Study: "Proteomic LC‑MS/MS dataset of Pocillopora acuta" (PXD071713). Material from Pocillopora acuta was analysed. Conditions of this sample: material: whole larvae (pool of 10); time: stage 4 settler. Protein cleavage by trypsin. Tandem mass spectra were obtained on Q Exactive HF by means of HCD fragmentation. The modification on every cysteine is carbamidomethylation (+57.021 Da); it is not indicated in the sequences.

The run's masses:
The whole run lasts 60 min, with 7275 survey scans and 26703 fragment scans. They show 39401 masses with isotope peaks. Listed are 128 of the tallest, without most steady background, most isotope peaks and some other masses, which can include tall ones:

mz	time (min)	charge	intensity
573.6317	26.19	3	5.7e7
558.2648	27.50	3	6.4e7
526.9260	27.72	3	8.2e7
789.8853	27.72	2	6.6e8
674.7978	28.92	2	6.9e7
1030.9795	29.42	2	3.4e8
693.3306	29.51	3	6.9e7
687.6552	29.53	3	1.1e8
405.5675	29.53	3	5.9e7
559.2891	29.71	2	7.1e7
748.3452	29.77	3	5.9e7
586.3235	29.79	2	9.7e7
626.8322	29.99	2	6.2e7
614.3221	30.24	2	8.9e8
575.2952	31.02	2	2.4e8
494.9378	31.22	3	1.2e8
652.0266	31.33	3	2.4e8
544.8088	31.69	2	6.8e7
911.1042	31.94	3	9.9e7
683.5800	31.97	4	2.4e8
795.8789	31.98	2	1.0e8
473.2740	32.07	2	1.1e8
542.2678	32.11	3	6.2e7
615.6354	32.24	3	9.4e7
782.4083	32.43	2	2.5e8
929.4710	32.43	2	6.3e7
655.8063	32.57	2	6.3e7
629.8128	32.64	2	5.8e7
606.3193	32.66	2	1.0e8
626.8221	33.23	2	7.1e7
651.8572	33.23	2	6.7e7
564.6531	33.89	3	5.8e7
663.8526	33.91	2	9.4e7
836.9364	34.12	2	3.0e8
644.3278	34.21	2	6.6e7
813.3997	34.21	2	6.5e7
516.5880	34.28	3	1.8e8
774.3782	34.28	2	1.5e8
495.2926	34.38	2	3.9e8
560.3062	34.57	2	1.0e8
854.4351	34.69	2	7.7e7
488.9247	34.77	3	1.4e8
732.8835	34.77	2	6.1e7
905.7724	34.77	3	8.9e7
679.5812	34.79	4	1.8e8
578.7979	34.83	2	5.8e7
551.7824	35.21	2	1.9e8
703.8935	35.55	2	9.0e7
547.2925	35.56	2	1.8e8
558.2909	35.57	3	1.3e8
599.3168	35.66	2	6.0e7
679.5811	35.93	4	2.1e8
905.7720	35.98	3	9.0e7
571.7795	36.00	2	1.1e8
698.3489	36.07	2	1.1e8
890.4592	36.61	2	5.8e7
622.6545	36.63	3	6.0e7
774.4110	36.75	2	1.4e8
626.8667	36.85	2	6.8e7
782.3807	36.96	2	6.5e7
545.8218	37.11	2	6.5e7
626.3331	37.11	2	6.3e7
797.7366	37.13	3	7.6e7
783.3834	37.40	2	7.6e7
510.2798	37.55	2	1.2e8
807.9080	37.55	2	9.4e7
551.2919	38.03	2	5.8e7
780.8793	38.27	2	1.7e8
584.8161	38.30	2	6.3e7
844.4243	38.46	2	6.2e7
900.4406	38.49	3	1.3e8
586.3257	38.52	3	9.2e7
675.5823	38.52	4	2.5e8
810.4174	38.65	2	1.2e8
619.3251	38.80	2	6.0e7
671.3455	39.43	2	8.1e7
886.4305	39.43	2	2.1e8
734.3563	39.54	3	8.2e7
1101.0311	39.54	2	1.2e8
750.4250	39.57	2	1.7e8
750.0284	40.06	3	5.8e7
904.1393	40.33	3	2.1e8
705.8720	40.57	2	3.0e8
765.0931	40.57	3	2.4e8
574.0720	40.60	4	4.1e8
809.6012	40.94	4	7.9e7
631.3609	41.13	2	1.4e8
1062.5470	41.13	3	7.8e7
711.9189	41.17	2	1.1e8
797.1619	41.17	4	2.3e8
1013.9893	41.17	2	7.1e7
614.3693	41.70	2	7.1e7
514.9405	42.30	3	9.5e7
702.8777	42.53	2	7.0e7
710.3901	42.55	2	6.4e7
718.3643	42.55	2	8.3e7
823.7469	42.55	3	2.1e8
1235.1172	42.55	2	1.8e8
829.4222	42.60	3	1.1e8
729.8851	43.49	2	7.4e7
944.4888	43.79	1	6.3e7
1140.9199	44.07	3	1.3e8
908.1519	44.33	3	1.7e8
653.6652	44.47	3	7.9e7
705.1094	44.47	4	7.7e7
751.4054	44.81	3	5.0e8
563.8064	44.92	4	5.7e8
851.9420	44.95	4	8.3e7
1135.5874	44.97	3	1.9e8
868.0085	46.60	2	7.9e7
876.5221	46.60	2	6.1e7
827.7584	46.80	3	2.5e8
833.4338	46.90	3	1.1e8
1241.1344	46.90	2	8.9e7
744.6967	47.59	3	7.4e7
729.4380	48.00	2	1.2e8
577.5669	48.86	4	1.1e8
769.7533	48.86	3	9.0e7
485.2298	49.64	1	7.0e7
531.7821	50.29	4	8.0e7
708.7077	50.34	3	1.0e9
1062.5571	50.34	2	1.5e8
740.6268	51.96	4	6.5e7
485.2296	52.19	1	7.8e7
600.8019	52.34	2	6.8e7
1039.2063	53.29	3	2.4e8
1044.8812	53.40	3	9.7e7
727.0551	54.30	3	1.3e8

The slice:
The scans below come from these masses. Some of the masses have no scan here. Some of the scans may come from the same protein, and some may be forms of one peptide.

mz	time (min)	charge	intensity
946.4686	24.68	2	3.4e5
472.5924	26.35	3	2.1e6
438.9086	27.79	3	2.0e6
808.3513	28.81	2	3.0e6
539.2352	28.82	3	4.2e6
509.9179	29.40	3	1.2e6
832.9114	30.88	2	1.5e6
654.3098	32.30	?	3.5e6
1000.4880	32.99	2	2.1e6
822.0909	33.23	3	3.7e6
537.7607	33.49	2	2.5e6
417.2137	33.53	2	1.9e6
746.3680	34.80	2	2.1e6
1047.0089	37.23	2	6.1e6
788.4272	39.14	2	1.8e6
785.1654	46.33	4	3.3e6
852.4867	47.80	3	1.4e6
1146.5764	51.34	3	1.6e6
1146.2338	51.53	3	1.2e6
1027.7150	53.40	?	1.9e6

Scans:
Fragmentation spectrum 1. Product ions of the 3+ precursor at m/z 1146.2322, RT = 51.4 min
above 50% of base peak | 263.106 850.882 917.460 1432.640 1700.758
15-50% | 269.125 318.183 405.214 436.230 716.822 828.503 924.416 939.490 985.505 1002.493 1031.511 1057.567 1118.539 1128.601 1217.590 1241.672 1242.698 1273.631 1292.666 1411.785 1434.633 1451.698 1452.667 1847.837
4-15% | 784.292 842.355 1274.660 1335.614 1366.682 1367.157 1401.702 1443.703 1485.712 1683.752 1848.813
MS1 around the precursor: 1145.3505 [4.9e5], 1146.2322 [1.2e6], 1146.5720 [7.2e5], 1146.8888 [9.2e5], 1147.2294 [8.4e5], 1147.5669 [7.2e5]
Sequence: GFLLTGVQGFGGSAIALFPGNPGCSNPGNNVNFR, high, 90%
Source protein: DNA/RNA non-specific endonuclease domain-containing protein (pdam_00009796, A0A3M6UZT5, Pocillopora damicornis)
Fragment assignments:
y16: 1700.76
y8: 917.46
y13: 1432.64
y16++: 850.88
y13++: 716.82
b3: 318.18
y10: 1118.54
int PGN: 269.13
y17: 1847.84
y9: 1031.51
b14: 1292.67
y17++: 924.42
y3: 436.23
b14-H2O: 1274.66

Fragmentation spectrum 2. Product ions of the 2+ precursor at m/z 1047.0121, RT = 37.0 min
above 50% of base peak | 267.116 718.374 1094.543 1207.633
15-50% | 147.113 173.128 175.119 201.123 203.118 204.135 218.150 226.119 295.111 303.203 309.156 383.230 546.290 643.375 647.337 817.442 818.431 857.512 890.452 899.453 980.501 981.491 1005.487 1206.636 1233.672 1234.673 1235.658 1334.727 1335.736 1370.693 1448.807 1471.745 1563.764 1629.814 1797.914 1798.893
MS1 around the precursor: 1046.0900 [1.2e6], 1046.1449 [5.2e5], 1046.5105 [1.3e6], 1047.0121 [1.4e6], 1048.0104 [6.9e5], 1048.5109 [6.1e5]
Sequence: no reliable match

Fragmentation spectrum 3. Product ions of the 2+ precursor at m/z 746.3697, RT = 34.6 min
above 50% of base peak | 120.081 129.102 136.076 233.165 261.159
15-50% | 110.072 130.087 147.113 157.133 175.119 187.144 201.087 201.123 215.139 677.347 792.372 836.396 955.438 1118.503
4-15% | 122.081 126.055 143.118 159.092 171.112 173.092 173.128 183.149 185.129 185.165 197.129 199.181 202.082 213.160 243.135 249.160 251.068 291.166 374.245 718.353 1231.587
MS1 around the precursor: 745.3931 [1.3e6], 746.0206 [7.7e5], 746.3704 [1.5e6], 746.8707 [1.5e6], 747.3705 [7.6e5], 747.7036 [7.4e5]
Sequence: LFLYYDGETVSGK, very high, 99%
Source protein: Uncharacterized protein (pdam_00020140, A0A3M6T9I8, Pocillopora damicornis)
Fragment assignments:
imm(F): 120.08
y1-H2O: 129.10
imm(Y): 136.08
b2: 261.16
a2: 233.17
y1: 147.11
y9: 955.44
y1-NH3: 130.09
y10: 1118.50
y7: 677.35
int TV: 201.12
y8: 792.37
int TV-CO: 173.13
y3: 291.17
b3: 374.25
y11: 1231.59

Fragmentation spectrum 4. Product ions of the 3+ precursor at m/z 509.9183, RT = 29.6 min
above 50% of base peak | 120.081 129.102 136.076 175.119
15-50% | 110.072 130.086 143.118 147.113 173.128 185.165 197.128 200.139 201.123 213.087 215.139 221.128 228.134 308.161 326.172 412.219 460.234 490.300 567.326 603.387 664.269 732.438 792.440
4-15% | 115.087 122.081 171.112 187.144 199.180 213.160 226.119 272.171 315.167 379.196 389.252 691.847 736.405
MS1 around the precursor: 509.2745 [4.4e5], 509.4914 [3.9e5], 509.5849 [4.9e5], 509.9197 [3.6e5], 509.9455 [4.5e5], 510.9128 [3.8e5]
Sequence: CKPDYMELTLTR picked at isotope +1, very high, 99%
Source protein: ZP domain-containing protein (pdam_00002626, A0A3M6U3B4, Pocillopora damicornis)
Fragment assignments:
imm(Y): 136.08
y1: 175.12
y4: 490.30
y5: 603.39
y6: 732.44
b5: 664.27
y3: 389.25

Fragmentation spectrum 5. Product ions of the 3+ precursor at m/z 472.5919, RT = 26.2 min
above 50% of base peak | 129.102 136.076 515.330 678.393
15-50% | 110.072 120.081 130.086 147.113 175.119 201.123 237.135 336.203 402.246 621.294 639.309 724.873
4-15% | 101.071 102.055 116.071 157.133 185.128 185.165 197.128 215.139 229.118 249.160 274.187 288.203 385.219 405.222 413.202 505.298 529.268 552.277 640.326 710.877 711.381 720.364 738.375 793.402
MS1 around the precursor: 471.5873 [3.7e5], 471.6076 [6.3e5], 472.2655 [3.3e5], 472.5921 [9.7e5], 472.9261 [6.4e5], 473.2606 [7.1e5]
Sequence: VHVSESVYLQVR, very high, 99%
Source protein: ZP domain-containing protein (pdam_00002626, A0A3M6U3B4, Pocillopora damicornis)
Fragment assignments:
imm(Y): 136.08
y5: 678.39
y4: 515.33
imm(H): 110.07
y3: 402.25
b2: 237.14
b6-H2O: 621.29
b6: 639.31
y1: 175.12
b3: 336.20
b7-H2O: 720.36
b7: 738.38
imm(Q): 101.07
y2: 274.19
imm(E): 102.06
b5: 552.28
b4-H2O: 405.22
y3-NH3: 385.22

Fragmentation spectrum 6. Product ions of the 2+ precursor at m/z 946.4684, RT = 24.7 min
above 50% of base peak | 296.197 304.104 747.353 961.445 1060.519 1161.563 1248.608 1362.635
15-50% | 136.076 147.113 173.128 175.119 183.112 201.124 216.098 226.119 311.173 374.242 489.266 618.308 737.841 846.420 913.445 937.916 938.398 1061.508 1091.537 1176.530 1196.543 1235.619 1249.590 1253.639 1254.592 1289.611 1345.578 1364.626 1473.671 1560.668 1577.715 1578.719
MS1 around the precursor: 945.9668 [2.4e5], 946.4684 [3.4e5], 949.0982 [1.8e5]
Sequence: VTLSQNSTVDVEEDQVK picked at isotope +1, very high, 98%
Source protein: DNA sliding clamp PCNA (pdam_00005081, A0A3M6T6N4, Pocillopora damicornis)
Fragment assignments:
y8: 961.45
y12: 1362.64
y11: 1248.61
y6: 747.35
y10: 1161.56
b3-H2O: 296.20
y9: 1060.52
b2: 201.12
y7: 846.42
y5: 618.31
y14 M+1: 1578.72
y14: 1577.72
y4: 489.27
b2-H2O: 183.11
y13-NH3: 1473.67
int SQ: 216.10
a2: 173.13
y3: 374.24
y1: 147.11

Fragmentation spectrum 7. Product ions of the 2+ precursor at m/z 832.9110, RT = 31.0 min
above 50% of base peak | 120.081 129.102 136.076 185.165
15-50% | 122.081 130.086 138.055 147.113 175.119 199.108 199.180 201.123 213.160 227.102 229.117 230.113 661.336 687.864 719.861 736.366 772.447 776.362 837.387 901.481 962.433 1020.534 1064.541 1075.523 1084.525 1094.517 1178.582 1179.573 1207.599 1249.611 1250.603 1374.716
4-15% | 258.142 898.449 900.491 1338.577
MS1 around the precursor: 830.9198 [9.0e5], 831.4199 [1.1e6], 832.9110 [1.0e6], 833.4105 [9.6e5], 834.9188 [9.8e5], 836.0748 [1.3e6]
Sequence: DLTQIGDSVTINCTK, high, 90%
Source protein: DNA sliding clamp PCNA (pdam_00005081, A0A3M6T6N4, Pocillopora damicornis)
Fragment assignments:
y1-H2O: 129.10
y10: 1094.52
y1: 147.11
a2: 201.12
b2: 229.12
y1-NH3: 130.09
y6: 736.37
y11: 1207.60

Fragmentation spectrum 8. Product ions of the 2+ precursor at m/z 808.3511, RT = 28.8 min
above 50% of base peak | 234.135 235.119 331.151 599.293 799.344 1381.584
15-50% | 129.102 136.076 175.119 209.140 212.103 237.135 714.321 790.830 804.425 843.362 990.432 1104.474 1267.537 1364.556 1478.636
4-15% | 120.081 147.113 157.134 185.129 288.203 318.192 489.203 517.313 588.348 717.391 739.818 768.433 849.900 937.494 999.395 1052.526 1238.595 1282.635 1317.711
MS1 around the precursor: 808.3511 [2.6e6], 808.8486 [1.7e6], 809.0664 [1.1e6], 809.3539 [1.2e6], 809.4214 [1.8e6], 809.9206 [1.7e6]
Sequence: HPNYNFEDFYNR, very high, 99%
Source protein: Alanine--glyoxylate aminotransferase (pdam_00013805, A0A3M6T7K1, Pocillopora damicornis)
Fragment assignments:
parent-H2O++: 799.34
b2: 235.12
b3-H2O: 331.15
y4: 599.29
y10: 1381.58
y9: 1267.54
imm(Y): 136.08
y11: 1478.64
y10-NH3: 1364.56
y1: 175.12
int PN: 212.10
y8: 1104.47
y7: 990.43
y6: 843.36
y5: 714.32
imm(F): 120.08
y11++: 739.82
b8-H2O: 999.40

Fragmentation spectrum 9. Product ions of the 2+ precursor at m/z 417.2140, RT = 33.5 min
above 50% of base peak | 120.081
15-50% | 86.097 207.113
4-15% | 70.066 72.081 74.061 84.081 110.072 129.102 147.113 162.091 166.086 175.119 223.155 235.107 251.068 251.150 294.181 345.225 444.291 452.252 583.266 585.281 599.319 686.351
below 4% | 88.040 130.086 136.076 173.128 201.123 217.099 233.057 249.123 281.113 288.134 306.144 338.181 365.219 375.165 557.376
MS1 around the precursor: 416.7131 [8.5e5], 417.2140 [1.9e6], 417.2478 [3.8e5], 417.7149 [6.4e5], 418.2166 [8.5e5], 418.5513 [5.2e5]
Sequence: FSFSAFK, very high, 99%
Source protein: ZP domain-containing protein (pdam_00002626, A0A3M6U3B4, Pocillopora damicornis)
Fragment assignments:
imm(F): 120.08
a2: 207.11
y6: 686.35
y1-H2O: 129.10
y2: 294.18
y5: 599.32
b2: 235.11
imm(K-NH3): 84.08
y1: 147.11
y4: 452.25
y3: 365.22
y1-NH3: 130.09
int FSA-H2O: 288.13
int FSA: 306.14
b2-H2O: 217.10

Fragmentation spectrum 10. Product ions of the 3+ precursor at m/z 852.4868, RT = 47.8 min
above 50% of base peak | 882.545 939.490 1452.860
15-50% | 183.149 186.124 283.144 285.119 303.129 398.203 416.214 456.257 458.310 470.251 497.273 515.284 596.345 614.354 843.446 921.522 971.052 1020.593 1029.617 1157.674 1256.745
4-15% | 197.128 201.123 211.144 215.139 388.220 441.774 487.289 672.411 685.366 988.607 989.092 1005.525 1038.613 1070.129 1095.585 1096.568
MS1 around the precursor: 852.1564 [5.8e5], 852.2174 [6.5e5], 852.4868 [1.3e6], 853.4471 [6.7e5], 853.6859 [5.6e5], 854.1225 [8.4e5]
Sequence: SGGTLVVVGM[+15.9949]GKPVVQFPIVDALVR picked at isotope +1, very high, 99%
Source protein: Sorbitol dehydrogenase (PMEA_00009071, A0AAU9WPD7, Pocillopora meandrina)
Fragment assignments:
y13: 1452.86
y8: 882.55
b5-H2O: 398.20
y9: 1029.62
b6-H2O: 497.27
b6: 515.28
y19++: 1020.59
y10: 1157.67
y17++: 921.52
y4: 458.31
b5: 416.21
b4-H2O: 285.12
y18++: 971.05
b7: 614.35
y11: 1256.75
b4: 303.13
b7-H2O: 596.35
int GK: 186.12
int PI-CO: 183.15
a6: 487.29
y6: 672.41
int TL: 215.14
int PV: 197.13
y8++: 441.77
int PI: 211.14
y20++: 1070.13
a5: 388.22

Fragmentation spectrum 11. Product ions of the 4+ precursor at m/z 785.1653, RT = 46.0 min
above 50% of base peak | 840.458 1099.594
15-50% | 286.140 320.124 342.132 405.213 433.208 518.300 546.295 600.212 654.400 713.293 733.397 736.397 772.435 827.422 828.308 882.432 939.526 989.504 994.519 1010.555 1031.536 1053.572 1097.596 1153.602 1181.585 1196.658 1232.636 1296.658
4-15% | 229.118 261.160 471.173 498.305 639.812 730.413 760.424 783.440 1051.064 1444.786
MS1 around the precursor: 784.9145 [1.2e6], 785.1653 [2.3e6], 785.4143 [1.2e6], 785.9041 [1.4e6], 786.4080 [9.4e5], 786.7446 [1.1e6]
Sequence: IGDFILTAPM[+15.9949]VLGHESSGVVSAVGEGVTHLK picked at isotope +1, high, 95%
Source protein: Sorbitol dehydrogenase (PMEA_00009071, A0AAU9WPD7, Pocillopora meandrina)
Fragment assignments:
y8: 840.46
y11: 1097.60
y9: 939.53
b4: 433.21
b3: 286.14
a4: 405.21
y6: 654.40
int GDF: 320.12
y23++: 1153.60
b5: 546.30
y29+++: 989.50
y21++: 1031.54
y12: 1196.66
y10: 1010.56
a5: 518.30
y4: 498.31
y7: 783.44
b7: 760.42
int FI: 261.16

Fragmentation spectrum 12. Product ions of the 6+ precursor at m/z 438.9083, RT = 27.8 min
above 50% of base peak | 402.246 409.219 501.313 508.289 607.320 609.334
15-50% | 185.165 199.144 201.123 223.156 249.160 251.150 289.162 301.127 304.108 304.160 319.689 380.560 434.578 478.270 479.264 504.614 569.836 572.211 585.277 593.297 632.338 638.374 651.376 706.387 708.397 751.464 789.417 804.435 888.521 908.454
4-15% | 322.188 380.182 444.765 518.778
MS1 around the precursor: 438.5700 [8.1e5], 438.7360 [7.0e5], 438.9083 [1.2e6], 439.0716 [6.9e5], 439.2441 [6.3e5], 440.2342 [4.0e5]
Sequence: IVINN[+0.9840]GRDGAQSVYHLHIHVIGGR picked at isotope +2, low, 40%; IVINNGRDGAQSVYHLHIHVIGGR picked at isotope +3, very low, 35%; IVIN[+0.9840]NGRDGAQSVYHLHIHVIGGR picked at isotope +2, very low, 10%
The extra dalton could be deamidation or an isotope peak.
Source protein: HIT domain-containing protein (pdam_00003891, A0A3M6U606, Pocillopora damicornis)
Fragment assignments for the first candidate:
y4: 402.25
y5: 501.31
y6: 638.37
y3: 289.16
a2: 185.17
y11+++: 434.58
y8: 888.52
y10++: 569.84
y6++: 319.69
y11++: 651.38
y7: 751.46
y8++: 444.77

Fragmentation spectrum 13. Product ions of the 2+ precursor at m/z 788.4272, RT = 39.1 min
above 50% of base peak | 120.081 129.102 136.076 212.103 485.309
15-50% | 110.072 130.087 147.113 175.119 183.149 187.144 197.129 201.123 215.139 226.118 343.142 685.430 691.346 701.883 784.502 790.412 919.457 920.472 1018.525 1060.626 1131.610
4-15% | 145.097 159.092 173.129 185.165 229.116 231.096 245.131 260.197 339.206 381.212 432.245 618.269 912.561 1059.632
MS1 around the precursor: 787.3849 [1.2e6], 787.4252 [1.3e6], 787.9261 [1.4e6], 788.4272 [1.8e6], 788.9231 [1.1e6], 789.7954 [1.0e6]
Sequence: TAPNMFQVTVPQLK picked at isotope +2, high, 90%; TAPN[+0.9840]MFQVTVPQLK picked at isotope +1, very low, 5%
The extra dalton could be deamidation or an isotope peak.
Source protein: DNA/RNA non-specific endonuclease domain-containing protein (pdam_00009796, A0A3M6UZT5, Pocillopora damicornis)
Fragment assignments for the first candidate:
y4: 485.31
imm(F): 120.08
y1-H2O: 129.10
y1: 147.11
y6: 685.43
y7: 784.50
y9 M+1: 1060.63
y1-NH3: 130.09
a2: 145.10
y9: 1059.63
y8: 912.56
y2: 260.20
int PQL: 339.21

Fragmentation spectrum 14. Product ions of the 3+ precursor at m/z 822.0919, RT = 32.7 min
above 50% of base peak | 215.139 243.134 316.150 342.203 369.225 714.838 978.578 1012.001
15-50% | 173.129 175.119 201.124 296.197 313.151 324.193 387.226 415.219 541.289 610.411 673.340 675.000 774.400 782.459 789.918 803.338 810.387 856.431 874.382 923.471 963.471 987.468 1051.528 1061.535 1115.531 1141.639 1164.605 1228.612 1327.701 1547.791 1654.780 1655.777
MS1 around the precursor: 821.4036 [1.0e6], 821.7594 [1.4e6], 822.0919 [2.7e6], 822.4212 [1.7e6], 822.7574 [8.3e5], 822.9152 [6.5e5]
Sequence: ELVVPSQYGYGEYPVGDKIPPR picked at isotope +1, very high, 99%
Source protein: peptidylprolyl isomerase (PMEA_00033941, A0AAU9XYN6, Pocillopora meandrina)
Fragment assignments:
b2: 243.13
y18++: 1012.00
y3: 369.23
b3: 342.20
y9: 978.58
a2: 215.14
y12: 1327.70
y14: 1547.79
y10: 1141.64
b3-H2O: 324.19
y1: 175.12
int PSQ: 313.15
y17++: 963.47
y5: 610.41
y14++: 774.40
y19++: 1061.54
y7: 782.46
int VVP: 296.20

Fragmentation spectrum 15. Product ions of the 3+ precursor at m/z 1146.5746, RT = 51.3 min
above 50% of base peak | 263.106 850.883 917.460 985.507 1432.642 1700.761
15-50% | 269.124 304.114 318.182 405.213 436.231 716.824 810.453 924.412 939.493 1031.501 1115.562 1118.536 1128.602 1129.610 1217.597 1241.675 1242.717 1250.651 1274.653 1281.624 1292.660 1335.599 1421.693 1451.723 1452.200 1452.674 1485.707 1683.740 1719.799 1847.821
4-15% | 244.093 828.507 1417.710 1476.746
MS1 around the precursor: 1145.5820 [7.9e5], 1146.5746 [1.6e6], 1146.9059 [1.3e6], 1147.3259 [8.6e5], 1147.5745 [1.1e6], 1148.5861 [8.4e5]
Sequence: GFLLTGVQGFGGSAIALFPGNPGCSNPGNNVNFR picked at isotope +1, high, 90%
Source protein: DNA/RNA non-specific endonuclease domain-containing protein (pdam_00009796, A0A3M6UZT5, Pocillopora damicornis)
Fragment assignments:
y16: 1700.76
y8: 917.46
y13: 1432.64
y16++: 850.88
y13++: 716.82
y10: 1118.54
int PGN: 269.12
b3: 318.18
b14: 1292.66
y17++: 924.41
y9: 1031.50
y17: 1847.82
y3: 436.23
b14-H2O: 1274.65
y12: 1335.60
y16-NH3: 1683.74

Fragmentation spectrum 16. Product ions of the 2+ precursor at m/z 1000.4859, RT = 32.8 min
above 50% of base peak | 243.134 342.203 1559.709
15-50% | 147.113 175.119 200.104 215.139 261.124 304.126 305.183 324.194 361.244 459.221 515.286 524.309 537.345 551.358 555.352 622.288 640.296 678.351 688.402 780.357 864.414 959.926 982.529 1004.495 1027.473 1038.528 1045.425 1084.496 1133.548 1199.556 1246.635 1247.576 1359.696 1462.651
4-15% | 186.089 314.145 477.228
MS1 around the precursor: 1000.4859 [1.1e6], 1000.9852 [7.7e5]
Sequence: ELVVPSQYGYGEYPVGDK, very high, 99%
Source protein: peptidylprolyl isomerase (PMEA_00033941, A0AAU9XYN6, Pocillopora meandrina)
Fragment assignments:
y14: 1559.71
b2: 243.13
b3: 342.20
y5: 515.29
y11: 1247.58
a2: 215.14
y10: 1084.50
y14++: 780.36
y6: 678.35
y8: 864.41
b3-H2O: 324.19
y1: 147.11
int YP: 261.12
y13: 1462.65
y9: 1027.47

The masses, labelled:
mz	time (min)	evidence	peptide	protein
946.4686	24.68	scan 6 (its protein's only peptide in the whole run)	VTLSQNSTVDVEEDQVK picked at isotope +1	DNA sliding clamp PCNA (A0A3M6T6N4) (rests on one peptide)
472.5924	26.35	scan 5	VHVSESVYLQVR	ZP domain-containing protein (A0A3M6U3B4)
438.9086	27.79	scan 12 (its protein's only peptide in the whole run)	IVINN[+0.9840]GRDGAQSVYHLHIHVIGGR picked at isotope +2 (uncertain)	HIT domain-containing protein (A0A3M6U606) (rests on one peptide)
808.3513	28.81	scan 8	HPNYNFEDFYNR	Alanine--glyoxylate aminotransferase (A0A3M6T7K1)
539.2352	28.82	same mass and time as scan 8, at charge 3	HPNYNFEDFYNR	Alanine--glyoxylate aminotransferase (A0A3M6T7K1)
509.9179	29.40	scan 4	CKPDYMELTLTR picked at isotope +1	ZP domain-containing protein (A0A3M6U3B4)
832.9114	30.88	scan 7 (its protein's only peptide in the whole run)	DLTQIGDSVTINCTK	DNA sliding clamp PCNA (A0A3M6T6N4) (rests on one peptide)
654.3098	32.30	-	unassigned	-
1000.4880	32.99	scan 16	ELVVPSQYGYGEYPVGDK	peptidylprolyl isomerase (A0AAU9XYN6)
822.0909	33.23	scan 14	ELVVPSQYGYGEYPVGDKIPPR picked at isotope +1	peptidylprolyl isomerase (A0AAU9XYN6)
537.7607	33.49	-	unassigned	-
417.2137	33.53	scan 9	FSFSAFK	ZP domain-containing protein (A0A3M6U3B4)
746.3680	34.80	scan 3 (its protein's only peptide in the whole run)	LFLYYDGETVSGK	Uncharacterized protein (A0A3M6T9I8) (rests on one peptide)
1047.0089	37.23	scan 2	unassigned	-
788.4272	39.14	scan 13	TAPNMFQVTVPQLK picked at isotope +2	DNA/RNA non-specific endonuclease domain-containing protein (A0A3M6UZT5)
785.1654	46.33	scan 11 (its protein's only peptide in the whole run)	IGDFILTAPM[+15.9949]VLGHESSGVVSAVGEGVTHLK picked at isotope +1	Sorbitol dehydrogenase (A0AAU9WPD7) (rests on one peptide)
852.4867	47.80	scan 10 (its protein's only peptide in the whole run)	SGGTLVVVGM[+15.9949]GKPVVQFPIVDALVR picked at isotope +1	Sorbitol dehydrogenase (A0AAU9WPD7) (rests on one peptide)
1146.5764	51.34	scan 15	GFLLTGVQGFGGSAIALFPGNPGCSNPGNNVNFR picked at isotope +1	DNA/RNA non-specific endonuclease domain-containing protein (A0A3M6UZT5)
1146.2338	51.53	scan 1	GFLLTGVQGFGGSAIALFPGNPGCSNPGNNVNFR	DNA/RNA non-specific endonuclease domain-containing protein (A0A3M6UZT5)
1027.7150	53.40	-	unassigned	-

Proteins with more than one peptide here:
- Scans 1, 13 and 15: 2 peptides of DNA/RNA non-specific endonuclease domain-containing protein (pdam_00009796, A0A3M6UZT5, Pocillopora damicornis). These scans cover residues 292-339 of its 345 residues.
- Scans 4, 5 and 9: 3 peptides of ZP domain-containing protein (pdam_00002626, A0A3M6U3B4, Pocillopora damicornis). These scans cover residues 41-52, 181-192 and 252-258 of its 359 residues.
- Scans 6 and 7: 2 peptides of DNA sliding clamp PCNA (pdam_00005081, A0A3M6T6N4, Pocillopora damicornis). These scans cover residues 150-164 and 180-196 of its 265 residues.
- Scans 10 and 11: 2 peptides of Sorbitol dehydrogenase (PMEA_00009071, A0AAU9WPD7, Pocillopora meandrina). These scans cover residues 54-84 and 263-287 of its 355 residues.
- Scans 14 and 16: 2 peptides of peptidylprolyl isomerase (PMEA_00033941, A0AAU9XYN6, Pocillopora meandrina). These scans cover residues 100-121 of its 212 residues.